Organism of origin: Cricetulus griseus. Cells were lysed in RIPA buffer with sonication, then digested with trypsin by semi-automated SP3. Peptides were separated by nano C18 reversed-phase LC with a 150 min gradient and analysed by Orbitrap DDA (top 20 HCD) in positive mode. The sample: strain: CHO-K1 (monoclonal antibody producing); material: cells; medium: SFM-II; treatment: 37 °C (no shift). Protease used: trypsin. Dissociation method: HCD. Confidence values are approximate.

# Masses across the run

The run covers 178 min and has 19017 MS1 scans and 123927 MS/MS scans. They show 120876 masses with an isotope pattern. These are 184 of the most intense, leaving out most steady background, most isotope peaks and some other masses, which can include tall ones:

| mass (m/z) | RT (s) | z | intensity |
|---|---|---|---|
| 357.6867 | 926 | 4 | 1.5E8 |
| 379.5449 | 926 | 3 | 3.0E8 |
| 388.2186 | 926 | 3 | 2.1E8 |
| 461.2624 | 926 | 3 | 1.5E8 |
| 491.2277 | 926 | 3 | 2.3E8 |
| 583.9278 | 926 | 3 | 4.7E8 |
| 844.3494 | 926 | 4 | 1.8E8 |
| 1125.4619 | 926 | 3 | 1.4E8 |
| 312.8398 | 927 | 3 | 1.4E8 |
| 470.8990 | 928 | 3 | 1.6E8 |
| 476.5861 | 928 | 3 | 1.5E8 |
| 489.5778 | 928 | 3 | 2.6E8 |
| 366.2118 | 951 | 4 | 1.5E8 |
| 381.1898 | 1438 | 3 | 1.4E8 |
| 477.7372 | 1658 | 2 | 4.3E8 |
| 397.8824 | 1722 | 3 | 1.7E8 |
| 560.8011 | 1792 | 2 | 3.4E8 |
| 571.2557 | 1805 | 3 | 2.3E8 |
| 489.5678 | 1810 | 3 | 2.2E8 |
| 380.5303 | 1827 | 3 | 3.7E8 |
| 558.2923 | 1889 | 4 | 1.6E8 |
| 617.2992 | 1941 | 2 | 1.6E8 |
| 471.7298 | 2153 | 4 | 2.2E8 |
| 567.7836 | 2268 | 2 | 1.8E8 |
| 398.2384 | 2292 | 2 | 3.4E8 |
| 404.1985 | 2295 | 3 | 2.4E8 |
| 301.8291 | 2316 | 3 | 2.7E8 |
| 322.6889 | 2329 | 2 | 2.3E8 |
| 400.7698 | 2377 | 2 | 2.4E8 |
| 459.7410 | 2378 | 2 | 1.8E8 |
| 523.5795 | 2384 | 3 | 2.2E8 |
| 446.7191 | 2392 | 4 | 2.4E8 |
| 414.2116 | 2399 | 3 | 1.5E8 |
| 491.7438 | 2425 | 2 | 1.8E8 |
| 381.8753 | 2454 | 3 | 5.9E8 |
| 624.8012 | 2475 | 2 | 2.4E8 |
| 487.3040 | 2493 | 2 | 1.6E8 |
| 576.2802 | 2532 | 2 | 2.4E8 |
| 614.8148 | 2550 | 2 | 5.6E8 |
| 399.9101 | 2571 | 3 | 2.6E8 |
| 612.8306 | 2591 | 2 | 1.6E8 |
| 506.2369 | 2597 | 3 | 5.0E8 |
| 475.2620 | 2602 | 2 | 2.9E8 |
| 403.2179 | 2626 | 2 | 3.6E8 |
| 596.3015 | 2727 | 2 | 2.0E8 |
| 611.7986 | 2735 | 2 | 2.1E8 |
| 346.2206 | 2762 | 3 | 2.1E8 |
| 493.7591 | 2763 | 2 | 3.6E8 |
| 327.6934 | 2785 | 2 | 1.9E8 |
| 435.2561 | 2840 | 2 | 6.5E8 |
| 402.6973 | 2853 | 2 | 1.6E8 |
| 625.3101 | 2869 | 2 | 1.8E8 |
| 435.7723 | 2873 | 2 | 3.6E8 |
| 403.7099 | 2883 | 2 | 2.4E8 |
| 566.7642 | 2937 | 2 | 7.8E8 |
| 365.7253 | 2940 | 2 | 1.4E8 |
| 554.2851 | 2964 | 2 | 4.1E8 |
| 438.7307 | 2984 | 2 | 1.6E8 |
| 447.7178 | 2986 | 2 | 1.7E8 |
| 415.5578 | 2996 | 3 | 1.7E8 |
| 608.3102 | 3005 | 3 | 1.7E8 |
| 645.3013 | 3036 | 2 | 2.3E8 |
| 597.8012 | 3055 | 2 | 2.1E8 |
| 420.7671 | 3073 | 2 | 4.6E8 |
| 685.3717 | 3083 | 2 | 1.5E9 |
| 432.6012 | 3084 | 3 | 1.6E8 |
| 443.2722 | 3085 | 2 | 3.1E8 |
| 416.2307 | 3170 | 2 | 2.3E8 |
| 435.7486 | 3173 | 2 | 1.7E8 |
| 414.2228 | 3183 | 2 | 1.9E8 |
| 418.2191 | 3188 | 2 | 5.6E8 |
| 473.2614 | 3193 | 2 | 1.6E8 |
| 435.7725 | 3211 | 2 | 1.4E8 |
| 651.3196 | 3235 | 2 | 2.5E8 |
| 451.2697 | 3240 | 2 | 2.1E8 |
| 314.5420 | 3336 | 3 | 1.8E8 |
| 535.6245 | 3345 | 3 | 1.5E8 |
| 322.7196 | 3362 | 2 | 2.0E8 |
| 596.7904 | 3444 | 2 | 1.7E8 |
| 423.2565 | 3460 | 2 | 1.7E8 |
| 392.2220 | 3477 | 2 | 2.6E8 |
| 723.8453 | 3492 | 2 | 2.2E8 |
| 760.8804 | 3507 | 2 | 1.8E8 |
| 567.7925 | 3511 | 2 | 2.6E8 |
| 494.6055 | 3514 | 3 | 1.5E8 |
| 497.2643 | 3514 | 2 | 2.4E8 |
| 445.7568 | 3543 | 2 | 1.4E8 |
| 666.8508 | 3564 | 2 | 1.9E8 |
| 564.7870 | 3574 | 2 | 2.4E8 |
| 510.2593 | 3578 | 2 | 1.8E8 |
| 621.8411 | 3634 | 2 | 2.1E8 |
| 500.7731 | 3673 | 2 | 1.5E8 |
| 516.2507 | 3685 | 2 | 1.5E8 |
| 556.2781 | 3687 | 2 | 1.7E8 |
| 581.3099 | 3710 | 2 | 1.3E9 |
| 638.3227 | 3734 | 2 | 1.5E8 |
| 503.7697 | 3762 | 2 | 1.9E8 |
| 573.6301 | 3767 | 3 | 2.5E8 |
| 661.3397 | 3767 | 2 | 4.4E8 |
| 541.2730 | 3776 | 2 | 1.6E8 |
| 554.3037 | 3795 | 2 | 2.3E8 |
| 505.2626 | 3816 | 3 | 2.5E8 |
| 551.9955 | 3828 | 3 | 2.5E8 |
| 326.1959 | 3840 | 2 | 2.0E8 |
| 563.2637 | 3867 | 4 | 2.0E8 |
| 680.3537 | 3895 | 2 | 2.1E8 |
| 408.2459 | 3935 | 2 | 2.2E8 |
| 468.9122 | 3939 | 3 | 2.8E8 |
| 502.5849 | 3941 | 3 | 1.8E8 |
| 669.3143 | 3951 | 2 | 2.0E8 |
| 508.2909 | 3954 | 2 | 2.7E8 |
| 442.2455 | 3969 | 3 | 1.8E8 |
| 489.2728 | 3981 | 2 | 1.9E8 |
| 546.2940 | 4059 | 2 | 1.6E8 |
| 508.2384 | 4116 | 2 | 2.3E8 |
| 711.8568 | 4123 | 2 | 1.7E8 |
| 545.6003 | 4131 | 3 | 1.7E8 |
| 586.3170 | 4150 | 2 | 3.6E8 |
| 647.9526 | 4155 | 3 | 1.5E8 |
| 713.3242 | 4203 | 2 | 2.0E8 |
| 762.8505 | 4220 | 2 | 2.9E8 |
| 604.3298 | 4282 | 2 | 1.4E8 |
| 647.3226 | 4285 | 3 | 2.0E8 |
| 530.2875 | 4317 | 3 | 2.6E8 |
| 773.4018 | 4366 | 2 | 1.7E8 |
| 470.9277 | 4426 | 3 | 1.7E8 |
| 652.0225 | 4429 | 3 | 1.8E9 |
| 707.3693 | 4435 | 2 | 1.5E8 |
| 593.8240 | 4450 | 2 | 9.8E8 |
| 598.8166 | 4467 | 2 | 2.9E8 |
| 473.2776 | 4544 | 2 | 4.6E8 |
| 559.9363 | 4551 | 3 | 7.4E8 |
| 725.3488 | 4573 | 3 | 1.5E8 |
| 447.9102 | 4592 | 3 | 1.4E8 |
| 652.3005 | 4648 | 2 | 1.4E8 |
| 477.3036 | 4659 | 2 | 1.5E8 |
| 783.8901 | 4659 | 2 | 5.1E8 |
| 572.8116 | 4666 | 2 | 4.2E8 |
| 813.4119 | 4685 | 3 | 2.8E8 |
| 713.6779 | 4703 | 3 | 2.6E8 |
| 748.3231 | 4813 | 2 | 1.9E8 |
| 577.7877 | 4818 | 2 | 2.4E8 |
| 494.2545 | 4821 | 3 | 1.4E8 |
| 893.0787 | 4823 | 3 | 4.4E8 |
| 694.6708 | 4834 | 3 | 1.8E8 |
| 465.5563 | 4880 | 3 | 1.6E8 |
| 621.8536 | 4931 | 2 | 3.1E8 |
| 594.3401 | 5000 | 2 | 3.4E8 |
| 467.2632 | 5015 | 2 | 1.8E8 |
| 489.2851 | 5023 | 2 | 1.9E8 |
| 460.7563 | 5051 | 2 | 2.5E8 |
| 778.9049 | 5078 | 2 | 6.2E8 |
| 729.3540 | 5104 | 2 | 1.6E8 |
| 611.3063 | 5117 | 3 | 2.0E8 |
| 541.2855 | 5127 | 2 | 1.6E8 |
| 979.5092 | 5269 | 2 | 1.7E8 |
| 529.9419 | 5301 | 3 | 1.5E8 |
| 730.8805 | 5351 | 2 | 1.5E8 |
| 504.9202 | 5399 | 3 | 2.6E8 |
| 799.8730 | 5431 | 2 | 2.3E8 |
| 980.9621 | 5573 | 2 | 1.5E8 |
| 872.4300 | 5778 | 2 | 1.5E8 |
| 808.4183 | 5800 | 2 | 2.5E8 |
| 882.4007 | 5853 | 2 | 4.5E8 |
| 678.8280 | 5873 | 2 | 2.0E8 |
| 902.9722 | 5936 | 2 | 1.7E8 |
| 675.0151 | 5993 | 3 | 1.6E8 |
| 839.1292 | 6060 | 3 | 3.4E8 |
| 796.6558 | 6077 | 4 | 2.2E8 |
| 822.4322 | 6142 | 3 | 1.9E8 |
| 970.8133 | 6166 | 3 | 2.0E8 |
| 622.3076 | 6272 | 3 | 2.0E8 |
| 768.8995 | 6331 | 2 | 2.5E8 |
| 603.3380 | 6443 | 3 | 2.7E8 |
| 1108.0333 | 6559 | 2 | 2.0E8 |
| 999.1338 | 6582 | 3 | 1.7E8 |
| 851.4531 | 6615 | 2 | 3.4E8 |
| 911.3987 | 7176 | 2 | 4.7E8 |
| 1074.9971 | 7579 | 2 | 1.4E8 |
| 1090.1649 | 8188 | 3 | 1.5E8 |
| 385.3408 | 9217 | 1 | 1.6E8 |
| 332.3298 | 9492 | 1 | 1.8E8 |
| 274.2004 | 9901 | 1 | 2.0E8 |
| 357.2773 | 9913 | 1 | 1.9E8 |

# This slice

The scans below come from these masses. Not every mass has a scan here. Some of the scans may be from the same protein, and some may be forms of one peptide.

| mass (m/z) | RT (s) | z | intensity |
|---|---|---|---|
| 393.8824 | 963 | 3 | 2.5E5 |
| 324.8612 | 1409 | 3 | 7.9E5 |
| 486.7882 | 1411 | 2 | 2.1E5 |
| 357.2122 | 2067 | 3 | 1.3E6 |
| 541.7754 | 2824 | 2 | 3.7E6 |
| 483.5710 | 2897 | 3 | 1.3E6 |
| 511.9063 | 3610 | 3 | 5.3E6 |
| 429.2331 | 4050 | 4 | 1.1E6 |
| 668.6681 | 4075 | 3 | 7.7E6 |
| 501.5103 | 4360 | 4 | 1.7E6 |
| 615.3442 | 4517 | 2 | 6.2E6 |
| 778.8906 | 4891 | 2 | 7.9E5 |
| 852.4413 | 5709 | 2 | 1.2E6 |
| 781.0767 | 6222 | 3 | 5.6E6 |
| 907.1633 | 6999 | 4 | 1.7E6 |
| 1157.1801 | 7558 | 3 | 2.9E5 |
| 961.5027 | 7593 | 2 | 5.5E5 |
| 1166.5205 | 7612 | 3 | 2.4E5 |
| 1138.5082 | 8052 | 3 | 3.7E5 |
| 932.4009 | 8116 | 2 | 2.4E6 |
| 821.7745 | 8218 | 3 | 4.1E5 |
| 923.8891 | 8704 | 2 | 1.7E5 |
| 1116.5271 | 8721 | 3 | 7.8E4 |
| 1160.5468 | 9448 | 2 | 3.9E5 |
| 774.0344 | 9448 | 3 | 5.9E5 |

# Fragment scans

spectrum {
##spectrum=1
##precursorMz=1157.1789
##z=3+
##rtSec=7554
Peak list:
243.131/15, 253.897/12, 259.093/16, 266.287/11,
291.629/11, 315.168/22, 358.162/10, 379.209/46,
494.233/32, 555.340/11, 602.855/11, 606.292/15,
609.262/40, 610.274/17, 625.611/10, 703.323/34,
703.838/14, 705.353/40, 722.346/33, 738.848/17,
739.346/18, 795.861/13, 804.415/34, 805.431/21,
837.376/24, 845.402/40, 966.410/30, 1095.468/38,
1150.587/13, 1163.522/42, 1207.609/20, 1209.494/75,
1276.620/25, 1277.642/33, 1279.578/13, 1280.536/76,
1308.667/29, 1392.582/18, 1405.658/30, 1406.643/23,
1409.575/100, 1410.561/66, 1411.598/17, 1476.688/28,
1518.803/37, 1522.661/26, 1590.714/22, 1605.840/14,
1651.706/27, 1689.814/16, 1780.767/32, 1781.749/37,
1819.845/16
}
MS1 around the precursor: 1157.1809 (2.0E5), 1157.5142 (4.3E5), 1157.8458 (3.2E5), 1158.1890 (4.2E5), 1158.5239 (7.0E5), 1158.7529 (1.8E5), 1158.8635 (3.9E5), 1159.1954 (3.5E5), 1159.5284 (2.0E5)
Peak identities:
m/z 259.09: internal EE
m/z 315.17: b(3)
m/z 358.16: internal DEI
m/z 379.21: y(3)
m/z 494.23: y(4)
m/z 606.29: b(5)
m/z 609.26: y(5)
m/z 703.32: b(12)^2
m/z 705.35: b(6)
m/z 722.35: y(6)
m/z 738.85: b(13)^2
m/z 739.35: b(13)^2 iso1
m/z 795.86: b(14)^2
m/z 804.42: b(7)
m/z 837.38: y(7)
m/z 845.40: b(15)^2
m/z 966.41: y(8)
m/z 1095.47: y(9)
m/z 1163.52: b(10)
m/z 1209.49: y(10)
m/z 1276.62: b(11)
m/z 1280.54: y(11)
m/z 1392.58: y(12)-17
m/z 1405.66: b(12)
m/z 1409.58: y(12)
m/z 1476.69: b(13)
m/z 1522.66: y(13)
m/z 1590.71: b(14)
m/z 1651.71: y(14)
m/z 1689.81: b(15)
m/z 1780.77: y(15)
Assignment: KADYQVVDDEIEANVEEIEANEEDIDDGFR
How sure: 99%
From: Calpain-2 catalytic subunit (Capn2, A0A9J7GZ09)

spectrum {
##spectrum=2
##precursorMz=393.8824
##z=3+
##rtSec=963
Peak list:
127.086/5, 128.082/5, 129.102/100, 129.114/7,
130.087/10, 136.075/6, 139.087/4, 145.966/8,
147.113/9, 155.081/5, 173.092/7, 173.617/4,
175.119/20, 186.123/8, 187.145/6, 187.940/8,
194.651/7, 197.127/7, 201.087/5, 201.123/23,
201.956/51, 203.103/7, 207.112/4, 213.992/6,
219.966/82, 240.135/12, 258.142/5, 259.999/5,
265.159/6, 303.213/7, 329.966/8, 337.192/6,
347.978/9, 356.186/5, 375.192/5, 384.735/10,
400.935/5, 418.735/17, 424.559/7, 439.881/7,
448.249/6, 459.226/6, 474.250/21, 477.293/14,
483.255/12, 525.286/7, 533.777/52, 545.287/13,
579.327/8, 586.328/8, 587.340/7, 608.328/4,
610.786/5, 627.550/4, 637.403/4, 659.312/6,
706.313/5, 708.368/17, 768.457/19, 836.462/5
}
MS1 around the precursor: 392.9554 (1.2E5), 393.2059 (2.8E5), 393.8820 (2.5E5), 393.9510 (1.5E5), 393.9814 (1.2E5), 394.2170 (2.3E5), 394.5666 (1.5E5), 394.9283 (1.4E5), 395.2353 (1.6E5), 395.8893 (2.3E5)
Peak identities:
m/z 129.11: Imm-R
m/z 175.12: y(1)
m/z 187.15: a(2)
m/z 197.13: b(2)-18
m/z 303.21: y(2)
m/z 356.19: y(8)^3
m/z 418.74: y(6)^2
m/z 474.25: y(7)-18^2
m/z 483.26: y(7)^2
m/z 533.78: y(8)^2
m/z 579.33: y(4)
m/z 708.37: y(5)
m/z 836.46: y(6)
Assignment: ITEKEFEKR
How sure: 99%
From: ATP-dependent RNA helicase (Ddx55, G3HX41)

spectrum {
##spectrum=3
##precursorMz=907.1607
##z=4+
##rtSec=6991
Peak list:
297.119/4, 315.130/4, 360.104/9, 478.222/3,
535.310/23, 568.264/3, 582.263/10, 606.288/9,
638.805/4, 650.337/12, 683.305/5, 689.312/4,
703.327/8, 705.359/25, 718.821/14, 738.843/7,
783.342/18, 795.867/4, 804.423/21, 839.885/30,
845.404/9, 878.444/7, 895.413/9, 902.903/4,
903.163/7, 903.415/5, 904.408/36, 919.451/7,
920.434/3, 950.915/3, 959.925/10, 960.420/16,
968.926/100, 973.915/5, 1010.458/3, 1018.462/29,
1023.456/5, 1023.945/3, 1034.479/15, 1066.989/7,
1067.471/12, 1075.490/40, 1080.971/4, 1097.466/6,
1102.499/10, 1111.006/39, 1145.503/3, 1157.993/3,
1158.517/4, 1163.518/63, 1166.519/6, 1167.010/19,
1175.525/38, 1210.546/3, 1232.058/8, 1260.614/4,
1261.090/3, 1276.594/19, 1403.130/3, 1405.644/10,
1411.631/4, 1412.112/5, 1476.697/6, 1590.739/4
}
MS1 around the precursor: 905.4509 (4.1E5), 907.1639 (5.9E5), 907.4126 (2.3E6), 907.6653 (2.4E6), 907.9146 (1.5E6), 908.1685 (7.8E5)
Relative to scan 1, this peptide measures about 156.10 Da heavier. Recurring here: scan 1's b(11), b(12), b(12)^2, b(13), b(13)^2, b(14), b(14)^2 and b(15)^2. Moved by the same mass: scan 1's y(3) to 535.31 (y(4) here), y(4) to 650.34 (y(5) here), y(6) to 878.44 (y(7) here).
Peak identities:
m/z 297.12: internal EAN-18
m/z 315.13: internal EAN
m/z 360.10: internal DDE
m/z 535.31: y(4)
m/z 582.26: b(10)^2
m/z 606.29: b(5)
m/z 638.81: b(11)^2
m/z 650.34: y(5)
m/z 683.31: y(11)^2
m/z 703.33: b(12)^2
m/z 705.36: b(6)
m/z 718.82: y(12)^2
m/z 738.84: b(13)^2
m/z 783.34: y(13)^2
m/z 795.87: b(14)^2
m/z 804.42: b(7)
m/z 839.89: y(14)^2
m/z 845.40: b(15)^2
m/z 878.44: y(7)
m/z 895.41: y(15)-18^2
m/z 902.90: p-17^4
m/z 904.41: y(15)^2
m/z 919.45: b(8)
m/z 959.93: y(16)-18^2
m/z 960.42: y(16)-17^2
m/z 968.93: y(16)^2
m/z 1018.46: y(17)^2
m/z 1034.48: b(9)
m/z 1075.49: y(18)^2
m/z 1102.50: y(19)-17^2
m/z 1111.01: y(19)^2
m/z 1145.50: b(10)-18
m/z 1163.52: b(10)
m/z 1166.52: y(30)^3
m/z 1167.01: y(20)-17^2
m/z 1175.53: y(20)^2
m/z 1232.06: y(21)^2
m/z 1276.59: b(11)
m/z 1405.64: b(12)
m/z 1411.63: y(24)^2
m/z 1476.70: b(13)
m/z 1590.74: b(14)
Assignment: KADYQVVDDEIEANVEEIEANEEDIDDGFRR
How sure: 99%
From: Calpain-2 catalytic subunit (Capn2, A0A9J7GZ09)

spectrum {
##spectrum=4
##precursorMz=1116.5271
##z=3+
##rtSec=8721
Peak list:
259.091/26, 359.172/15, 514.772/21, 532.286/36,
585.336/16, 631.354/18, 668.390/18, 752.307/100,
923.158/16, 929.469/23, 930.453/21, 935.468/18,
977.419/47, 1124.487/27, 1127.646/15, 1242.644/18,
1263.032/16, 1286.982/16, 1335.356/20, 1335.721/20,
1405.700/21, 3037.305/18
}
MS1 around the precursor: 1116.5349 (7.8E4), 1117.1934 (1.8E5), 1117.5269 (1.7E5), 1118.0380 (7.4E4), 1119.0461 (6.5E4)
Peak identities:
m/z 259.09: y(2)-18
m/z 359.17: b(3)
m/z 585.34: b(5)
m/z 752.31: y(6)
m/z 929.47: b(8)
m/z 977.42: y(8)
m/z 1124.49: y(9)
m/z 1242.64: b(11)
m/z 1405.70: b(12)
Assignment: NPFLITNEVVDYISGGGFSNVFPQPSYQEE
How sure: 90%
From: Tripeptidyl-peptidase 1 (Tpp1, A0A9J7JBR7)

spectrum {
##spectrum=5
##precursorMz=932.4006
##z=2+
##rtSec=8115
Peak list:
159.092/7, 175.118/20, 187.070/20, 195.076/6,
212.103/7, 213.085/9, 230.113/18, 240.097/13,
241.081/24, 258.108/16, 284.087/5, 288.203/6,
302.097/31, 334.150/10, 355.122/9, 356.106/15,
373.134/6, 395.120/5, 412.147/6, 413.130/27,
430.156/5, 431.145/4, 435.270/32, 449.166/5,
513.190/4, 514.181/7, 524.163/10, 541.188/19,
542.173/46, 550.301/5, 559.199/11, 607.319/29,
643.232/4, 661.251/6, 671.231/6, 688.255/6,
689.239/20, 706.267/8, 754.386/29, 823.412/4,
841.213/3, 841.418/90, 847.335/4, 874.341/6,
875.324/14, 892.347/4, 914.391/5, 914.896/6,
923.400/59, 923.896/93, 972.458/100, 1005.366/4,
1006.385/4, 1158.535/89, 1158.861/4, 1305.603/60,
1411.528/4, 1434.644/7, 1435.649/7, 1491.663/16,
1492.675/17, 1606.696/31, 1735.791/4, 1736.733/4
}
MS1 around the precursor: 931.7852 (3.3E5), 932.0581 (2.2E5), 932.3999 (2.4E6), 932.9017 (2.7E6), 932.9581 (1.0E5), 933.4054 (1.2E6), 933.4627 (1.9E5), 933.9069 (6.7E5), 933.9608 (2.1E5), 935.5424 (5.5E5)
Peak identities:
m/z 159.09: Imm-W
m/z 175.12: y(1)
m/z 187.07: internal GE
m/z 230.11: a(2)
m/z 240.10: b(2)-18
m/z 241.08: b(2)-17
m/z 258.11: b(2)
m/z 284.09: internal EDG-18
m/z 288.20: y(2)
m/z 302.10: internal EDG
m/z 355.12: b(3)-18
m/z 356.11: b(3)-17
m/z 373.13: b(3)
m/z 412.15: b(4)-18
m/z 413.13: b(4)-17
m/z 430.16: b(4)
m/z 435.27: y(3)
m/z 449.17: internal DGEF
m/z 541.19: b(5)-18
m/z 542.17: b(5)-17
m/z 550.30: y(4)
m/z 559.20: b(5)
m/z 607.32: y(5)
m/z 688.26: b(6)-18
m/z 689.24: b(6)-17
m/z 706.27: b(6)
m/z 754.39: y(6)
m/z 823.41: y(7)-18
m/z 841.42: y(7)
m/z 874.34: b(7)-18
m/z 875.32: b(7)-17
m/z 892.35: b(7)
m/z 923.40: p-18^2
m/z 923.90: p-17^2
m/z 972.46: y(8)
m/z 1005.37: b(8)-18
m/z 1158.54: y(9)
m/z 1305.60: y(10)
m/z 1411.53: b(12)-18
m/z 1434.64: y(11)
m/z 1435.65: y(11) iso1
m/z 1491.66: y(12)
m/z 1492.68: y(12) iso1
m/z 1606.70: y(13)
Assignment: QEDGEFWMSFGDFLR
How sure: 99%
From: Calpain-2 catalytic subunit (Capn2, A0A9J7GZ09)

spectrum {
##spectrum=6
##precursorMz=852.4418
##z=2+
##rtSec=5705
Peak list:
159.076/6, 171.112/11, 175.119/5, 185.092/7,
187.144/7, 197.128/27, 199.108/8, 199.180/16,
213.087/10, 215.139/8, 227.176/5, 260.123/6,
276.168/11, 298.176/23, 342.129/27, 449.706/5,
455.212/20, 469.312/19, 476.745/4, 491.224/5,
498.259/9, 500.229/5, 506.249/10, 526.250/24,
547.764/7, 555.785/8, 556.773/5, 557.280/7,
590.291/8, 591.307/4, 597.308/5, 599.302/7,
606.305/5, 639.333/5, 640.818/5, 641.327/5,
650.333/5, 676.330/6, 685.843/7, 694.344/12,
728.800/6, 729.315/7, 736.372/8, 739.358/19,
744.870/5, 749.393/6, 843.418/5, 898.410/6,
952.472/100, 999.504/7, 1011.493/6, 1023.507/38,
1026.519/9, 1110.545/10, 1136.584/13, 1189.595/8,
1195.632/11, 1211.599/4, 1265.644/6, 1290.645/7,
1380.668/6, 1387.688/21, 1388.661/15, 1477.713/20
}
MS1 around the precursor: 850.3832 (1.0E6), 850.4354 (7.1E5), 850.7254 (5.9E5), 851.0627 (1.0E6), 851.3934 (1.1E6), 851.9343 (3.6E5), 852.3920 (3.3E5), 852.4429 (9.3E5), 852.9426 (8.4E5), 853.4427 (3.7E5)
Peak identities:
m/z 175.12: y(1)
m/z 199.18: a(2)
m/z 227.18: b(2)
m/z 276.17: y(2)
m/z 342.13: internal PDE
m/z 455.21: internal IPDE
m/z 476.75: y(8)^2
m/z 526.25: internal PDELA
m/z 591.31: y(5)
m/z 736.37: y(6)-18
m/z 739.36: y(13)^2
m/z 952.47: y(8)
m/z 1023.51: y(9)
m/z 1136.58: y(10)
m/z 1265.64: y(11)
m/z 1380.67: y(12)
m/z 1477.71: y(13)
Assignment: LIPDELAPTYSLDTR
How sure: 99%
From: Echinoderm microtubule-associated protein-like 2 isoform X2 (Eml2, A0A9J7K9H7)

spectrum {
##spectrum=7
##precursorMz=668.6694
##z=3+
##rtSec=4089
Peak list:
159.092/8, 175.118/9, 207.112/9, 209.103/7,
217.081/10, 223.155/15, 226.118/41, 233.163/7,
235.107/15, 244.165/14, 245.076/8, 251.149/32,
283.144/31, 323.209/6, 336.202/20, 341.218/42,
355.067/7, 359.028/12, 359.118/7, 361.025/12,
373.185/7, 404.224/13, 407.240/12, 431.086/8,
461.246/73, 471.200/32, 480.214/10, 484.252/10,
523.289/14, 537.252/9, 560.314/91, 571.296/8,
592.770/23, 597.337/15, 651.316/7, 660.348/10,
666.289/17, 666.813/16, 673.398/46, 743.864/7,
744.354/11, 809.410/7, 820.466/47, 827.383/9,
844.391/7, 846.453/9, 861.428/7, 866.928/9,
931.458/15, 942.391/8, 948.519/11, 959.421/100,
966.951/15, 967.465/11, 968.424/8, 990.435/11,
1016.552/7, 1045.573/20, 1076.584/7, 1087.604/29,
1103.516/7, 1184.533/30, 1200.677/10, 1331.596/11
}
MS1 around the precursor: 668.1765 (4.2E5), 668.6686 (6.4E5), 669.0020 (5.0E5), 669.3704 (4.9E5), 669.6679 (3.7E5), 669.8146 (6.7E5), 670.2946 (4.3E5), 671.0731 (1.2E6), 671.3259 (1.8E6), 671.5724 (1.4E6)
Peak identities:
m/z 175.12: y(1)
m/z 226.12: internal PQ
m/z 373.19: internal PQF
m/z 404.22: y(4)
m/z 461.25: y(5)
m/z 480.21: b(8)^2
m/z 484.25: b(4)
m/z 523.29: y(10)^2
m/z 560.31: y(6)
m/z 592.77: b(10)^2
m/z 597.34: b(5)
m/z 673.40: y(7)
m/z 820.47: y(8)
m/z 844.39: b(7)
m/z 942.39: b(8)-17
m/z 948.52: y(9)
m/z 959.42: b(8)
m/z 1045.57: y(10)
m/z 1184.53: b(10)
m/z 1331.60: b(11)
Assignment: RPTEIC[+57.0215]SDPQFIVGGATR
How sure: 99%
From: Calpain-2 catalytic subunit (Capn2, A0A9J7GZ09)

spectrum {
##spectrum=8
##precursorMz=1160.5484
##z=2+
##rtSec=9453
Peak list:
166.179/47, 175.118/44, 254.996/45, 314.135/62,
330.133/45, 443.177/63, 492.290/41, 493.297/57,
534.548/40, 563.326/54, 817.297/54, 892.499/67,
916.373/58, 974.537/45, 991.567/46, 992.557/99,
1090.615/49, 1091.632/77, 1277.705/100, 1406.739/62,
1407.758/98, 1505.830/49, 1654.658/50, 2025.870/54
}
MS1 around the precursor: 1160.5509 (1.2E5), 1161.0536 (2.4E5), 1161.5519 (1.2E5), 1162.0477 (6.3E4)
Peak identities:
m/z 175.12: y(1)
m/z 314.14: b(3)
m/z 443.18: b(4)
m/z 492.29: y(4)
m/z 563.33: y(5)
m/z 892.50: y(8)
m/z 974.54: y(9)-17
m/z 991.57: y(9)
m/z 1090.62: y(10)
Assignment: [+42.0106]-AAEEEDEVEWVVESIAGFLR
How sure: 90%
From: Cilia- and flagella-associated protein 36 (H671_1g2804, A0A061IJF6)

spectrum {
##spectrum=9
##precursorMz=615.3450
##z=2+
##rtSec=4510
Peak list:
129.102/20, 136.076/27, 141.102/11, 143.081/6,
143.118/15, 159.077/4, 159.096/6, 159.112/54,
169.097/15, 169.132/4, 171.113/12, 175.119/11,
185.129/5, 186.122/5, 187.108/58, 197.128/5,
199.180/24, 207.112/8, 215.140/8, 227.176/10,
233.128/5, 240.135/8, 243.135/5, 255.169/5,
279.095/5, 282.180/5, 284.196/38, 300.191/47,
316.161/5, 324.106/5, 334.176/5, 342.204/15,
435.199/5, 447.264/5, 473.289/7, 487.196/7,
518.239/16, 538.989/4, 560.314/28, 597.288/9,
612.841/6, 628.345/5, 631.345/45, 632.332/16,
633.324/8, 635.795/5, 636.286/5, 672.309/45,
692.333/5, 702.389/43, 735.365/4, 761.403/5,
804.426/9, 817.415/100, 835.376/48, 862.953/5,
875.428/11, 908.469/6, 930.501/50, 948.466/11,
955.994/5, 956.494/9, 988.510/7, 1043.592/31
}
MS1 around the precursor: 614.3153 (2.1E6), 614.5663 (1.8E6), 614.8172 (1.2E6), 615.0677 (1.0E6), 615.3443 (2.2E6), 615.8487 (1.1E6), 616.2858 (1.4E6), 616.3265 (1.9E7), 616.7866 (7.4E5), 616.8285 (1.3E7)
Peak identities:
m/z 143.08: internal AA
m/z 159.08: internal AS
m/z 159.11: a(2)
m/z 169.10: b(2)-18
m/z 175.12: y(1)
m/z 187.11: b(2)
m/z 199.18: internal LL-28
m/z 227.18: internal LL
m/z 282.18: b(3)-18
m/z 300.19: b(3)
m/z 342.20: internal LLD
m/z 560.31: y(5)
m/z 702.39: y(7)
m/z 817.42: y(8)
m/z 930.50: y(9)
m/z 1043.59: y(10)
Assignment: SVLLDAASGQLR
How sure: 99%
From: Phospholipase B-like (Plbd2, G3I6T1)

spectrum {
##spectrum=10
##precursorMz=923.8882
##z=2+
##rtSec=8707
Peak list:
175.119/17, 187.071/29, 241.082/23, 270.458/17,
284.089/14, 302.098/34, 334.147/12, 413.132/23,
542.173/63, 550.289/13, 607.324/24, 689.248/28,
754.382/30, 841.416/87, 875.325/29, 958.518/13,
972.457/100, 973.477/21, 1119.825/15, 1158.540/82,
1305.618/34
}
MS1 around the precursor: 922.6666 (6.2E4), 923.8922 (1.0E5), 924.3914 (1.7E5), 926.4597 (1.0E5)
Against scan 5, the neutral mass is about 17.02 Da lighter. Shared peaks include that scan's y(1), y(4), y(5), y(6), y(7), y(8), y(9) and y(10). Shifted by that mass: scan 5's b(2) to 241.08, b(4) to 413.13, b(5) to 542.17, b(6) to 689.25, b(7) to 875.33.
Peak identities:
m/z 175.12: y(1)
m/z 187.07: internal GE
m/z 241.08: b(2)
m/z 284.09: internal EDG-18
m/z 302.10: internal EDG
m/z 413.13: b(4)
m/z 542.17: b(5)
m/z 550.29: y(4)
m/z 607.32: y(5)
m/z 689.25: b(6)
m/z 754.38: y(6)
m/z 841.42: y(7)
m/z 875.33: b(7)
m/z 972.46: y(8)
m/z 1158.54: y(9)
m/z 1305.62: y(10)
Assignment: [-17.0265]-QEDGEFWMSFGDFLR
How sure: 99%
From: Calpain-2 catalytic subunit (Capn2, A0A9J7GZ09)

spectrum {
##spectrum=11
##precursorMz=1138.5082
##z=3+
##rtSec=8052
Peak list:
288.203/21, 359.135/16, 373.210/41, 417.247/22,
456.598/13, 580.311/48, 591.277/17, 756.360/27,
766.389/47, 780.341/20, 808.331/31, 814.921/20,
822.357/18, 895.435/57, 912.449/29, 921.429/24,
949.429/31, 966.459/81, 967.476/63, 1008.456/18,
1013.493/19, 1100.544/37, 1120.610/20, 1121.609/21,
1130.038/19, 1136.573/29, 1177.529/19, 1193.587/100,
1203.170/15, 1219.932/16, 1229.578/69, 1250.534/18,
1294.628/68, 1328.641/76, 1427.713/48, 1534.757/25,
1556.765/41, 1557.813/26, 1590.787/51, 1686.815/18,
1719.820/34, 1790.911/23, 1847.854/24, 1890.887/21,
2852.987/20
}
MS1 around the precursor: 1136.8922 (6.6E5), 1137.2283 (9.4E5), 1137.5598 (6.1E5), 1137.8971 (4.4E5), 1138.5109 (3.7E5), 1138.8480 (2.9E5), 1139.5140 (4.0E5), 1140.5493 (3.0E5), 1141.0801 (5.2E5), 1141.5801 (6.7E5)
Peak identities:
m/z 288.20: y(2)
m/z 417.25: y(3)
m/z 580.31: y(4)
m/z 766.39: y(5)
m/z 780.34: a(7)
m/z 808.33: b(7)
m/z 895.44: y(6)
m/z 921.43: b(8)
m/z 949.43: y(7)-17
m/z 966.46: y(7)
m/z 1008.46: b(9)
m/z 1136.57: y(9)
m/z 1193.59: y(10)
m/z 1294.63: y(11)
m/z 1556.77: y(13)
Assignment: INGC[+57.0215]YEALSGGATTEGFEDFTGGIAEWYELR
How sure: 90%
From: Calpain-2 catalytic subunit (Capn2, A0A9J7GZ09)

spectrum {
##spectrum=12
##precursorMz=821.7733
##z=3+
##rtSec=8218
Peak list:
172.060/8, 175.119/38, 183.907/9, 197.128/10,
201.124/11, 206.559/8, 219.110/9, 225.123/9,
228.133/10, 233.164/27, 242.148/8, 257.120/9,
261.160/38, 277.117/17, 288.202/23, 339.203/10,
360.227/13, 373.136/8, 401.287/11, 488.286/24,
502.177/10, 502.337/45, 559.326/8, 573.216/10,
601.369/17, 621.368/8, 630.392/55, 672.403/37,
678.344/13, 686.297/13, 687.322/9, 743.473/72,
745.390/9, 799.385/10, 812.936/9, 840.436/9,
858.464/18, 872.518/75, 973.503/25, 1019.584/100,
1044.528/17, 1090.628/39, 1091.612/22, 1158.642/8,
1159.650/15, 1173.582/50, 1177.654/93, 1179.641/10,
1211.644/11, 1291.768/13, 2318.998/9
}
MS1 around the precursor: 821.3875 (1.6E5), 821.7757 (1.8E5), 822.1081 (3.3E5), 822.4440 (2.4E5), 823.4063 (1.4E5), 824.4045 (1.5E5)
Peak identities:
m/z 175.12: y(1)
m/z 201.12: internal IS
m/z 228.13: internal VQ
m/z 233.16: a(2)
m/z 242.15: internal QL
m/z 261.16: b(2)
m/z 277.12: internal FE
m/z 288.20: y(2)
m/z 360.23: b(3)
m/z 373.14: internal AGED
m/z 401.29: y(3)
m/z 488.29: b(4)
m/z 502.34: y(4)
m/z 601.37: b(5)
m/z 630.39: y(5)
m/z 672.40: b(6)
m/z 743.47: y(6)
m/z 858.46: b(8)
m/z 872.52: y(7)
m/z 973.50: b(9)
m/z 1019.58: y(8)
m/z 1044.53: b(10)
m/z 1090.63: y(9)
m/z 1159.65: y(10)-18
m/z 1173.58: b(11)
m/z 1177.65: y(10)
Assignment: LFVQLAGEDAEISAFELQTILR
How sure: 99%
From: Calpain-2 catalytic subunit (Capn2, A0A9J7GZ09)

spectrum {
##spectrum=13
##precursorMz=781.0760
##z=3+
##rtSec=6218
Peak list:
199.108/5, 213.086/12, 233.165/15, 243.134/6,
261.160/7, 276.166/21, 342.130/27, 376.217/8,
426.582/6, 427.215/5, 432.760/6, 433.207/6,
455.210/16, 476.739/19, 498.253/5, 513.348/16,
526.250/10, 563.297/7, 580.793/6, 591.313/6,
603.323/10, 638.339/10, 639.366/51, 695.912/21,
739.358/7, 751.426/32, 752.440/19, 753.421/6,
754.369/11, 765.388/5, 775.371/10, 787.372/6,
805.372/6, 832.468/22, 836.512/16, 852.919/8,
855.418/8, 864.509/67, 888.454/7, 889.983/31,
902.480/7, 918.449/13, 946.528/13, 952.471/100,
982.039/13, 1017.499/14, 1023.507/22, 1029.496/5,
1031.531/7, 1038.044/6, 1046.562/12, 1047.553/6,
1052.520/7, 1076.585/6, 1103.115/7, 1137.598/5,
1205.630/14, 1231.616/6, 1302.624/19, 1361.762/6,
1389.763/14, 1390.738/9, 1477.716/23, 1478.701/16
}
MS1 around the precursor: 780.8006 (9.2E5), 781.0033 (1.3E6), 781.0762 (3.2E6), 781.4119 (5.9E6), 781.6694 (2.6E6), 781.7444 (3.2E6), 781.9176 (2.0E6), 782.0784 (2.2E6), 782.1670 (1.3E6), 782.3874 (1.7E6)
Compared with scan 6, this peptide measures about 637.34 Da heavier. Shared peaks include scan 6's y(2), y(5), y(8), y(8)^2, y(9), y(13) and y(13)^2. Moved by the same mass: that scan's b(2) to 864.51 (b(8) here).
Peak identities:
m/z 199.11: internal PT
m/z 213.09: internal PD
m/z 243.13: internal EL
m/z 276.17: y(2)
m/z 342.13: internal PDE
m/z 376.22: b(7)^2
m/z 432.76: b(8)^2
m/z 433.21: internal APTY
m/z 455.21: internal IPDE
m/z 476.74: y(8)^2
m/z 526.25: internal PDELA
m/z 591.31: y(5)
m/z 603.32: b(11)^2
m/z 638.34: b(6)
m/z 739.36: y(13)^2
m/z 751.43: b(7)
m/z 754.37: y(6)
m/z 836.51: a(8)
m/z 855.42: y(7)
m/z 864.51: b(8)
m/z 952.47: y(8)
m/z 1023.51: y(9)
m/z 1076.59: b(10)
m/z 1205.63: b(11)
m/z 1361.76: a(13)
m/z 1389.76: b(13)
m/z 1477.72: y(13)
Assignment: GRPVPMLIPDELAPTYSLDTR
How sure: 99%
From: Echinoderm microtubule-associated protein-like 2 isoform X2 (Eml2, A0A9J7K9H7)
Looks chimeric with: KDGSASGTTLLEALDC[+57.0215]ILPPTRPTDKPLR/4 at m/z 781.42, with y(4) 513.35, b(9) 805.37, b(10) 918.45, b(11) 1031.53, b(13) 1231.62

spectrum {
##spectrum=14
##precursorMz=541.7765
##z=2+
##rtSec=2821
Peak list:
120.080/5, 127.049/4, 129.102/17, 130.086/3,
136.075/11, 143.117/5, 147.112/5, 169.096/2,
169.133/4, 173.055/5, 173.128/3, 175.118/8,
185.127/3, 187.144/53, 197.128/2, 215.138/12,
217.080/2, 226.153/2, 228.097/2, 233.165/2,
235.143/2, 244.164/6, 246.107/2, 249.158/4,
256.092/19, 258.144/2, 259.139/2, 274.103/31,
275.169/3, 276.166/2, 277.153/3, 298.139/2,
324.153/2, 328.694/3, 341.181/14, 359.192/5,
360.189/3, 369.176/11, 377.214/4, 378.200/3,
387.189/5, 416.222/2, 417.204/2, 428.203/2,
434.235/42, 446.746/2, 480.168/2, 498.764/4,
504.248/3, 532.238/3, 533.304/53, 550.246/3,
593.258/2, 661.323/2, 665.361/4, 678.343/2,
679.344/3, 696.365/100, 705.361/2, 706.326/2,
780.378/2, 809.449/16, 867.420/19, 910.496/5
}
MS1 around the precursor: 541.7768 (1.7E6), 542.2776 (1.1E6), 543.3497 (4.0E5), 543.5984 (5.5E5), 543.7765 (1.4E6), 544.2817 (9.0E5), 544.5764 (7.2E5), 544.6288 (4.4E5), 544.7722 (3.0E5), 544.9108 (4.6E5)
Peak identities:
m/z 136.08: Imm-Y
m/z 173.06: b(2)
m/z 175.12: y(1)
m/z 187.14: internal TL-28
m/z 197.13: internal TL-18
m/z 215.14: internal TL
m/z 217.08: internal DT
m/z 246.11: a(3)
m/z 249.16: internal LY-28
m/z 256.09: b(3)-18
m/z 258.14: internal VGT
m/z 259.14: y(2)-17
m/z 274.10: b(3)
m/z 276.17: y(2)
m/z 277.15: internal LY
m/z 359.19: a(4)
m/z 360.19: y(3)-17
m/z 369.18: b(4)-18
m/z 377.21: y(3)
m/z 378.20: internal TLY
m/z 387.19: b(4)
m/z 416.22: y(4)-18
m/z 417.20: y(4)-17
m/z 434.24: y(4)
m/z 446.75: y(8)-18^2
m/z 532.24: b(5)-18
m/z 533.30: y(5)
m/z 550.25: b(5)
m/z 679.34: y(6)-17
m/z 696.37: y(6)
m/z 809.45: y(7)
m/z 910.50: y(8)
Assignment: GDTLYVGTTR
How sure: 99%
From: Echinoderm microtubule-associated protein-like 2 isoform X2 (Eml2, A0A9J7K9H7)

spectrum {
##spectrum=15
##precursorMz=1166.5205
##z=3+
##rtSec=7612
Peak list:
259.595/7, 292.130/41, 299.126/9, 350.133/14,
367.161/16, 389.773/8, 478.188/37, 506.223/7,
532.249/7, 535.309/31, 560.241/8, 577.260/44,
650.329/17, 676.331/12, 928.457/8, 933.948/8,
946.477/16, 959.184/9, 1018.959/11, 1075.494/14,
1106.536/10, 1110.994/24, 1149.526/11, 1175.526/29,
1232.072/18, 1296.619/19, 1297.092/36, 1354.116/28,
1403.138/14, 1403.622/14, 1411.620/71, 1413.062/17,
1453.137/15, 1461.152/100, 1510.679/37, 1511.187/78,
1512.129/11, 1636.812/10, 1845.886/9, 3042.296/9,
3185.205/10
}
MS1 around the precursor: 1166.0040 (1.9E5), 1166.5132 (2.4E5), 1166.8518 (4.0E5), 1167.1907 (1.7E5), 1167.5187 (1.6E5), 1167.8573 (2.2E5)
Compared with scan 3, this peptide measures about 128.07 Da lighter. Shared peaks include scan 3's y(4), y(5), y(18)^2, y(19)^2, y(20)^2, y(21)^2 and y(24)^2.
Peak identities:
m/z 292.13: internal YQ
m/z 350.13: b(3)
m/z 478.19: b(4)
m/z 506.22: internal DYQV
m/z 535.31: y(4)
m/z 560.24: b(5)-17
m/z 577.26: b(5)
m/z 650.33: y(5)
m/z 676.33: b(6)
m/z 1075.49: y(18)^2
m/z 1110.99: y(19)^2
m/z 1175.53: y(20)^2
m/z 1232.07: y(21)^2
m/z 1354.12: y(23)^2
m/z 1411.62: y(24)^2
m/z 1461.15: y(25)^2
m/z 1510.68: y(26)^2
m/z 1511.19: y(26)^2 iso1
Assignment: ADYQVVDDEIEANVEEIEANEEDIDDGFRR
How sure: 90%
From: Calpain-2 catalytic subunit (Capn2, A0A9J7GZ09)

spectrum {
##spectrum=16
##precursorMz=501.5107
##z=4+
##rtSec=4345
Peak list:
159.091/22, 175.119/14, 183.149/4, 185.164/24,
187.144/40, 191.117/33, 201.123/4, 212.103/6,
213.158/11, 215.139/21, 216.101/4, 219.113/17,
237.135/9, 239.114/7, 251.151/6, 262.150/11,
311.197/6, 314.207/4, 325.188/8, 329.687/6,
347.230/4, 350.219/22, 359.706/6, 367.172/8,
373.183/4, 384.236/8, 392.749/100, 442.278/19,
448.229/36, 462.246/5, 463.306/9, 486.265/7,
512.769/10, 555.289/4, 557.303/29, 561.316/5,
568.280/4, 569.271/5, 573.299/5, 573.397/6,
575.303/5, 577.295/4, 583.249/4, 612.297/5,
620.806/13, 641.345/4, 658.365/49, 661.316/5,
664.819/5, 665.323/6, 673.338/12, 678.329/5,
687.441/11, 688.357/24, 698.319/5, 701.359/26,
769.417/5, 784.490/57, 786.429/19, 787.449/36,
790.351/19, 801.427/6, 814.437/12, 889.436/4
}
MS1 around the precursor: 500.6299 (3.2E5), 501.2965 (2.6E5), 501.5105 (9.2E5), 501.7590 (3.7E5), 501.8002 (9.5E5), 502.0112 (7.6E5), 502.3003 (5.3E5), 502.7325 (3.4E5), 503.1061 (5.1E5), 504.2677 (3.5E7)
Peak identities:
m/z 159.09: Imm-W
m/z 175.12: y(1)
m/z 185.16: a(2)
m/z 213.16: b(2)
m/z 262.15: y(2)
m/z 329.69: y(5)^2
m/z 350.22: b(3)
m/z 367.17: internal THQ
m/z 448.23: y(3)
m/z 462.25: y(7)^2
m/z 463.31: b(4)
m/z 512.77: y(8)^2
m/z 561.32: y(4)
m/z 568.28: y(9)-18^2
m/z 577.30: y(9)^2
m/z 612.30: y(10)-17^2
m/z 620.81: y(10)^2
m/z 641.35: y(5)-17
m/z 658.37: y(5)
m/z 664.82: b(11)-17^2
m/z 665.32: b(11)-17^2 iso1
m/z 673.34: b(11)^2
m/z 786.43: y(6)
Assignment: LVHLWNSETHQPLWSR
How sure: 99%
From: Echinoderm microtubule-associated protein-like 2 isoform X2 (Eml2, A0A9J7K9H7)

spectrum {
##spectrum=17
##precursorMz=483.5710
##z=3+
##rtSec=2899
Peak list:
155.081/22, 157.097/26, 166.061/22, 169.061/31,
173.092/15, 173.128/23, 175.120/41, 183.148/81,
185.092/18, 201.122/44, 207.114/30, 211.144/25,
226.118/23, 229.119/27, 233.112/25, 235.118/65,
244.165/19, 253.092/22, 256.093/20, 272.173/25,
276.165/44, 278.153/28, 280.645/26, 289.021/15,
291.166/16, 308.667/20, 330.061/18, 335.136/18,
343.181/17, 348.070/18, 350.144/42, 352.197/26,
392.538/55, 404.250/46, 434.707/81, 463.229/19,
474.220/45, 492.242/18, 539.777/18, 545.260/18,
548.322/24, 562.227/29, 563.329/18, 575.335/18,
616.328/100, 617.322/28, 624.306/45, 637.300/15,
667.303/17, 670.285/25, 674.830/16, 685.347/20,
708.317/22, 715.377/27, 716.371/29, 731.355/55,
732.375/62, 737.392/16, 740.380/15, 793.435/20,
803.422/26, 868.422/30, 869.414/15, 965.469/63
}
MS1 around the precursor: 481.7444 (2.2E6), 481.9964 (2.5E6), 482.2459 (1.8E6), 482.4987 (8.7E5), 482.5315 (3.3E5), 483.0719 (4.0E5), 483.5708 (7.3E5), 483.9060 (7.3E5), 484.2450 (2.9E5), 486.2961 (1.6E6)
Peak identities:
m/z 169.06: b(2)-18
m/z 256.09: b(3)-18
m/z 291.17: y(3)
m/z 308.67: y(6)^2
m/z 350.14: internal PHD
m/z 392.54: y(11)^3
m/z 404.25: y(4)
m/z 434.71: y(8)^2
m/z 463.23: internal IPHD
m/z 539.78: y(10)^2
m/z 562.23: internal PHDPD
m/z 616.33: y(6)
m/z 731.36: y(7)
m/z 868.42: y(8)
m/z 965.47: y(9)
Assignment: EGSPIPHDPDLGSK
How sure: 99%
From: Forkhead box protein K1 (Foxk1, A0A8C2QML7)

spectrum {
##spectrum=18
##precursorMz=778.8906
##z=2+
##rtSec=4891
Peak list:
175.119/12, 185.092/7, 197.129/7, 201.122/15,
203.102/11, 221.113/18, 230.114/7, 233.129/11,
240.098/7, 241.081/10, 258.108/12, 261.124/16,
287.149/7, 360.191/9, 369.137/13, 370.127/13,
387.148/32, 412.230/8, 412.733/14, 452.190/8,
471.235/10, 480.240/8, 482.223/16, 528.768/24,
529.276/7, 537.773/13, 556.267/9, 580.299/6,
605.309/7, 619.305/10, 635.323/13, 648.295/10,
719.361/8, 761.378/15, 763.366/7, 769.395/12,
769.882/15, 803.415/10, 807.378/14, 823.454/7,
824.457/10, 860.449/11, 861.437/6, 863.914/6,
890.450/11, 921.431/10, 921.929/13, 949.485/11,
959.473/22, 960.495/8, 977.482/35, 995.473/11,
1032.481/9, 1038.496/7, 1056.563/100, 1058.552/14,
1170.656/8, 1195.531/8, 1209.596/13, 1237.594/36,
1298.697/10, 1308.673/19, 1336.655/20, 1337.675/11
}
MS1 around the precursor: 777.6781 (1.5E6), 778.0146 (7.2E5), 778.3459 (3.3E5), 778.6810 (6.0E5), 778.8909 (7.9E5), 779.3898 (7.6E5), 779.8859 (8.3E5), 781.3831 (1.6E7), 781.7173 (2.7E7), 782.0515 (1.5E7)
Peak identities:
m/z 203.10: y(2)-18
m/z 221.11: y(2)
m/z 287.15: b(2)-17
m/z 360.19: internal PYV
m/z 471.24: b(4)-17
m/z 480.24: b(9)-18^2
m/z 528.77: b(10)-18^2
m/z 537.77: b(10)^2
m/z 580.30: y(5)
m/z 619.31: b(11)^2
m/z 635.32: b(5)
m/z 719.36: b(13)^2
m/z 769.88: p-18^2
m/z 803.42: b(7)
m/z 807.38: y(8)-18
m/z 890.45: b(8)
m/z 949.49: a(9)
m/z 959.47: b(9)-18
m/z 977.48: b(9)
m/z 1209.60: a(11)
m/z 1237.59: b(11)
m/z 1308.67: a(12)
m/z 1336.66: b(12)
Assignment: FRPSFPASSPYVTT
How sure: 99%
From: Tripeptidyl-peptidase 1 (Tpp1, A0A9J7JBR7)

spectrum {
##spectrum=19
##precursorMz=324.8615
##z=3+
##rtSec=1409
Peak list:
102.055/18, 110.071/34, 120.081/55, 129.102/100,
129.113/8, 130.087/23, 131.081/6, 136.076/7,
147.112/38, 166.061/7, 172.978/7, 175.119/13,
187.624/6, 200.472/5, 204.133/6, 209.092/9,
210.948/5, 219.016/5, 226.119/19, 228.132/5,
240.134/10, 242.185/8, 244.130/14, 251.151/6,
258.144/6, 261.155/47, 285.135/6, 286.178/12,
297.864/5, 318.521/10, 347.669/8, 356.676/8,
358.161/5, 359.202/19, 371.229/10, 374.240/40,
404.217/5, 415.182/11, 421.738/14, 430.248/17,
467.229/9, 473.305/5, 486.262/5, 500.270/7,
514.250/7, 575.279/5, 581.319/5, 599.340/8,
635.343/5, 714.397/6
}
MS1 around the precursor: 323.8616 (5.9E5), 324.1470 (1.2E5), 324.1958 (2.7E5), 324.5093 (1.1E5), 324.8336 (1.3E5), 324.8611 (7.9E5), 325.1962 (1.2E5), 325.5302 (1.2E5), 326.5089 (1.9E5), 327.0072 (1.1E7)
Peak identities:
m/z 102.06: Imm-E
m/z 129.10: y(1)-18
m/z 130.09: y(1)-17
m/z 131.08: y(2)^2
m/z 147.11: y(1)
m/z 187.62: y(3)^2
m/z 242.19: b(2)
m/z 244.13: y(2)-17
m/z 261.16: y(2)
m/z 358.16: internal EEV
m/z 371.23: b(3)
m/z 374.24: y(3)
m/z 421.74: y(7)-17^2
m/z 430.25: y(7)^2
m/z 473.31: y(4)
m/z 500.27: b(4)
m/z 581.32: b(5)-18
m/z 599.34: b(5)
Assignment: LKEEVINK
How sure: 99%
From: Cilia- and flagella-associated protein 36 (H671_1g2804, A0A061IJF6)

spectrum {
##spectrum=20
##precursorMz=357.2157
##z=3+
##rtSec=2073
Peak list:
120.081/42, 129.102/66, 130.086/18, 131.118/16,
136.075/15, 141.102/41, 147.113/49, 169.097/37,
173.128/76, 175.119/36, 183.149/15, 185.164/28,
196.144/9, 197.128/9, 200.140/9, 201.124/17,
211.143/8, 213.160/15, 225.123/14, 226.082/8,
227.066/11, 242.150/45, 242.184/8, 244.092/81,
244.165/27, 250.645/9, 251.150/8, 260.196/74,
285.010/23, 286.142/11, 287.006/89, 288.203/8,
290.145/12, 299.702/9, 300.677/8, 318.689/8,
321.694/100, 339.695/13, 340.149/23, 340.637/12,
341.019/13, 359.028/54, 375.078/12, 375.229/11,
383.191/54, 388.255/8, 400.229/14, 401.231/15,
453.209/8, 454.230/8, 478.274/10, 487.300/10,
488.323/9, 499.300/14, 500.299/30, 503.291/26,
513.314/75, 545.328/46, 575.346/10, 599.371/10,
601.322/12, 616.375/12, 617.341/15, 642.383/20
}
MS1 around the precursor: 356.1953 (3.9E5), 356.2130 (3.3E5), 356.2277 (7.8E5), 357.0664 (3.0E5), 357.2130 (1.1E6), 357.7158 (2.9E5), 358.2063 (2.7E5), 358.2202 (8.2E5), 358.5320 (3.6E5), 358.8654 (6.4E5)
Peak identities: no ion series assigned
Assignment: unassigned

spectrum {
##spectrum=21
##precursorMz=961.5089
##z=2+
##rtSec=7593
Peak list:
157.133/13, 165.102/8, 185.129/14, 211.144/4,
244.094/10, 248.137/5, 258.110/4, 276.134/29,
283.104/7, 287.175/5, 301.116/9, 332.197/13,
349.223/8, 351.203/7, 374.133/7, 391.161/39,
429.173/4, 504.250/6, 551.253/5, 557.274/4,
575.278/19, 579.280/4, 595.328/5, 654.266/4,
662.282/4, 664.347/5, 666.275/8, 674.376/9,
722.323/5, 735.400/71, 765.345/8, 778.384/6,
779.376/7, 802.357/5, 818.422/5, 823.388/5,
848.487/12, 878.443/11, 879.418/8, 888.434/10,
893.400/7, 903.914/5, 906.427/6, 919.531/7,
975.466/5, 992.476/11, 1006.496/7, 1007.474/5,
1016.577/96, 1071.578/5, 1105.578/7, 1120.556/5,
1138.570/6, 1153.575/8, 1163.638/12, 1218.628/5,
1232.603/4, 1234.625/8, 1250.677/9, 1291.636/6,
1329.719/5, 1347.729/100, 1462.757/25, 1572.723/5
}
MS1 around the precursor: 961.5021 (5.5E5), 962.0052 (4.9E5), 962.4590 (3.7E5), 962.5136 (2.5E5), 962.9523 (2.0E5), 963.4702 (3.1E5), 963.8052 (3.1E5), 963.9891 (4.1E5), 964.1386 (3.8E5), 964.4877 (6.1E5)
Peak identities:
m/z 157.13: a(2)
m/z 185.13: b(2)
m/z 211.14: internal LP
m/z 244.09: internal QD
m/z 248.14: internal FQ-28
m/z 276.13: internal FQ
m/z 332.20: b(3)
m/z 351.20: y(3)
m/z 391.16: internal FQD
m/z 557.27: b(5)-18
m/z 575.28: b(5)
m/z 674.38: y(13)^2
m/z 735.40: y(7)
m/z 848.49: y(8)
m/z 878.44: a(8)
m/z 888.43: b(8)-18
m/z 906.43: b(8)
m/z 919.53: y(9)
m/z 1016.58: y(10)
m/z 1163.64: y(11)
m/z 1250.68: y(12)
m/z 1329.72: y(13)-18
m/z 1347.73: y(13)
m/z 1462.76: y(14)
Assignment: ALFQDPSFPALPSSLGFK
How sure: 99%
From: Calpain-2 catalytic subunit (Capn2, A0A9J7GZ09)

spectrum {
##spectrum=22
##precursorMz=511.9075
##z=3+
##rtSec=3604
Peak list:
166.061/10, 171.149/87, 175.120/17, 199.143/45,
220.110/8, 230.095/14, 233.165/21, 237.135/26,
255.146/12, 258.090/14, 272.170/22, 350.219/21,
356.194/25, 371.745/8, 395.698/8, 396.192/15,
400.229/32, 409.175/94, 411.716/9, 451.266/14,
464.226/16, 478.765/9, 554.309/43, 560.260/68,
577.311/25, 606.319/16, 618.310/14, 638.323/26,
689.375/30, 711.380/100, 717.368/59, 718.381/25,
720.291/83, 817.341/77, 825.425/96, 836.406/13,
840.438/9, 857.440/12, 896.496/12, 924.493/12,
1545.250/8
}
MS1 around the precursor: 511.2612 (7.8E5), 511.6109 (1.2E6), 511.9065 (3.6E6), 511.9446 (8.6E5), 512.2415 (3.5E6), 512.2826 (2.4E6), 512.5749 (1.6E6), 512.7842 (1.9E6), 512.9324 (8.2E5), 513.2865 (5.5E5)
Peak identities:
m/z 175.12: y(1)
m/z 230.10: internal PC[+57.0215]-28
m/z 237.14: b(2)
m/z 255.15: y(2)-17
m/z 258.09: internal PC[+57.0215]
m/z 272.17: y(2)
m/z 350.22: b(3)
m/z 400.23: y(3)
m/z 409.18: y(6)^2
m/z 554.31: b(5)
m/z 560.26: y(4)
m/z 689.38: a(6)
m/z 717.37: b(6)
m/z 720.29: y(5)
m/z 817.34: y(6)
Assignment: VHLFGYPC[+57.0215]C[+57.0215]QPR
How sure: 99%
From: Echinoderm microtubule-associated protein-like 2 isoform X2 (Eml2, A0A9J7K9H7)

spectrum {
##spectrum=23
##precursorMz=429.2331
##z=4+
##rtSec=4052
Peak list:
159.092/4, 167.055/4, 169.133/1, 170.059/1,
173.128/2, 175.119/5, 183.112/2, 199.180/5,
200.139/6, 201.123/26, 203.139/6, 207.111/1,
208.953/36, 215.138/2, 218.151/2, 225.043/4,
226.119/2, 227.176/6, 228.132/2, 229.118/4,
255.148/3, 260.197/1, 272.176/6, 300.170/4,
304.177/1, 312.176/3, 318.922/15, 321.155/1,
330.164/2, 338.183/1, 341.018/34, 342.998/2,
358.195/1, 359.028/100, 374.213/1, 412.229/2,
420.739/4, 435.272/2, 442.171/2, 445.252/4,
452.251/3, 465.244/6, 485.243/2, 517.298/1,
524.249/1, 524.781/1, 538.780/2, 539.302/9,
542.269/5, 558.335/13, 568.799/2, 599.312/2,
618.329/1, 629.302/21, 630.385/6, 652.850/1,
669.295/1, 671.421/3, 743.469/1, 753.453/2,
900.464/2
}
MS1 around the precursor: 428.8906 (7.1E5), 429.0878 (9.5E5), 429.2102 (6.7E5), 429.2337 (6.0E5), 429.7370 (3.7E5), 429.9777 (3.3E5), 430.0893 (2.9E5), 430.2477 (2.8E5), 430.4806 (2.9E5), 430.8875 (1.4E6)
Peak identities:
m/z 175.12: y(1)
m/z 226.12: b(2)
m/z 312.18: y(2)
m/z 358.20: b(7)^2
m/z 465.24: b(9)^2
m/z 538.78: b(10)^2
m/z 539.30: y(5)
m/z 568.80: y(10)^2
m/z 652.85: y(12)^2
m/z 900.46: y(8)
Assignment: PQALAPHVDFVGGLHR
How sure: 90%
From: Tripeptidyl-peptidase 1 (Tpp1, A0A9J7JBR7)

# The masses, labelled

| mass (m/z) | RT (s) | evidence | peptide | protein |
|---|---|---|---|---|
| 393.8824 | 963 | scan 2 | ITEKEFEKR | Ddx55 |
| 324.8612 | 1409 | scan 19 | LKEEVINK | Cilia- and flagella-associated protein 36 (A0A061IJF6) |
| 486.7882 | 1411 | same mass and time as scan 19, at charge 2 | LKEEVINK | Cilia- and flagella-associated protein 36 (A0A061IJF6) |
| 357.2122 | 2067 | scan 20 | no label | - |
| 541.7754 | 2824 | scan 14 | GDTLYVGTTR | Eml2 |
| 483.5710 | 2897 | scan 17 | EGSPIPHDPDLGSK | Foxk1 |
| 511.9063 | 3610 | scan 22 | VHLFGYPC[+57.0215]C[+57.0215]QPR | Eml2 |
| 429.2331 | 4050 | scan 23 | PQALAPHVDFVGGLHR | Tpp1 |
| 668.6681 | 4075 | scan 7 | RPTEIC[+57.0215]SDPQFIVGGATR | Capn2 |
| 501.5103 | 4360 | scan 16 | LVHLWNSETHQPLWSR | Eml2 |
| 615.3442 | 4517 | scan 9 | SVLLDAASGQLR | Plbd2 |
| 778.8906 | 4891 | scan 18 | FRPSFPASSPYVTT | Tpp1 |
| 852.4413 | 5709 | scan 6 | LIPDELAPTYSLDTR | Eml2 |
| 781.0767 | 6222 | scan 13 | GRPVPMLIPDELAPTYSLDTR | Eml2 |
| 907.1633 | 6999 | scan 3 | KADYQVVDDEIEANVEEIEANEEDIDDGFRR | Capn2 |
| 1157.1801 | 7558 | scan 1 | KADYQVVDDEIEANVEEIEANEEDIDDGFR | Capn2 |
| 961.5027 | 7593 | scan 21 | ALFQDPSFPALPSSLGFK | Capn2 |
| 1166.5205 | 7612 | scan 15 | ADYQVVDDEIEANVEEIEANEEDIDDGFRR | Capn2 |
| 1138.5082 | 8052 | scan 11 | INGC[+57.0215]YEALSGGATTEGFEDFTGGIAEWYELR | Capn2 |
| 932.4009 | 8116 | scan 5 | QEDGEFWMSFGDFLR | Capn2 |
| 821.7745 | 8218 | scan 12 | LFVQLAGEDAEISAFELQTILR | Capn2 |
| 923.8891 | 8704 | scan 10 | [-17.0265]-QEDGEFWMSFGDFLR | Capn2 |
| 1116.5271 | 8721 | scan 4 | NPFLITNEVVDYISGGGFSNVFPQPSYQEE | Tpp1 |
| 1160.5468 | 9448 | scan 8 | [+42.0106]-AAEEEDEVEWVVESIAGFLR | Cilia- and flagella-associated protein 36 (A0A061IJF6) |
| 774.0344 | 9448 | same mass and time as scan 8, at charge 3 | [+42.0106]-AAEEEDEVEWVVESIAGFLR | Cilia- and flagella-associated protein 36 (A0A061IJF6) |

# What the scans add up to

- Scans 1, 3, 5, 7, 10, 11, 12, 15 and 21: 8 peptides of Calpain-2 catalytic subunit (Capn2, A0A9J7GZ09). These scans cover residues 44-61, 77-94, 188-218, 319-333 and 506-558 of its 705 residues.
- Scans 4, 18 and 23: 3 peptides of Tripeptidyl-peptidase 1 (Tpp1, A0A9J7JBR7). These scans cover residues 169-184, 383-396 and 404-433 of its 572 residues.
- Scans 6, 13, 14, 16 and 22: 5 peptides of Echinoderm microtubule-associated protein-like 2 isoform X2 (Eml2, A0A9J7K9H7). These scans cover residues 173-193, 494-503, 546-561 and 743-754 of its 795 residues.
- Scans 8 and 19: 2 peptides of Cilia- and flagella-associated protein 36 (H671_1g2804, A0A061IJF6). These scans cover residues 2-21 and 354-361 of its 361 residues.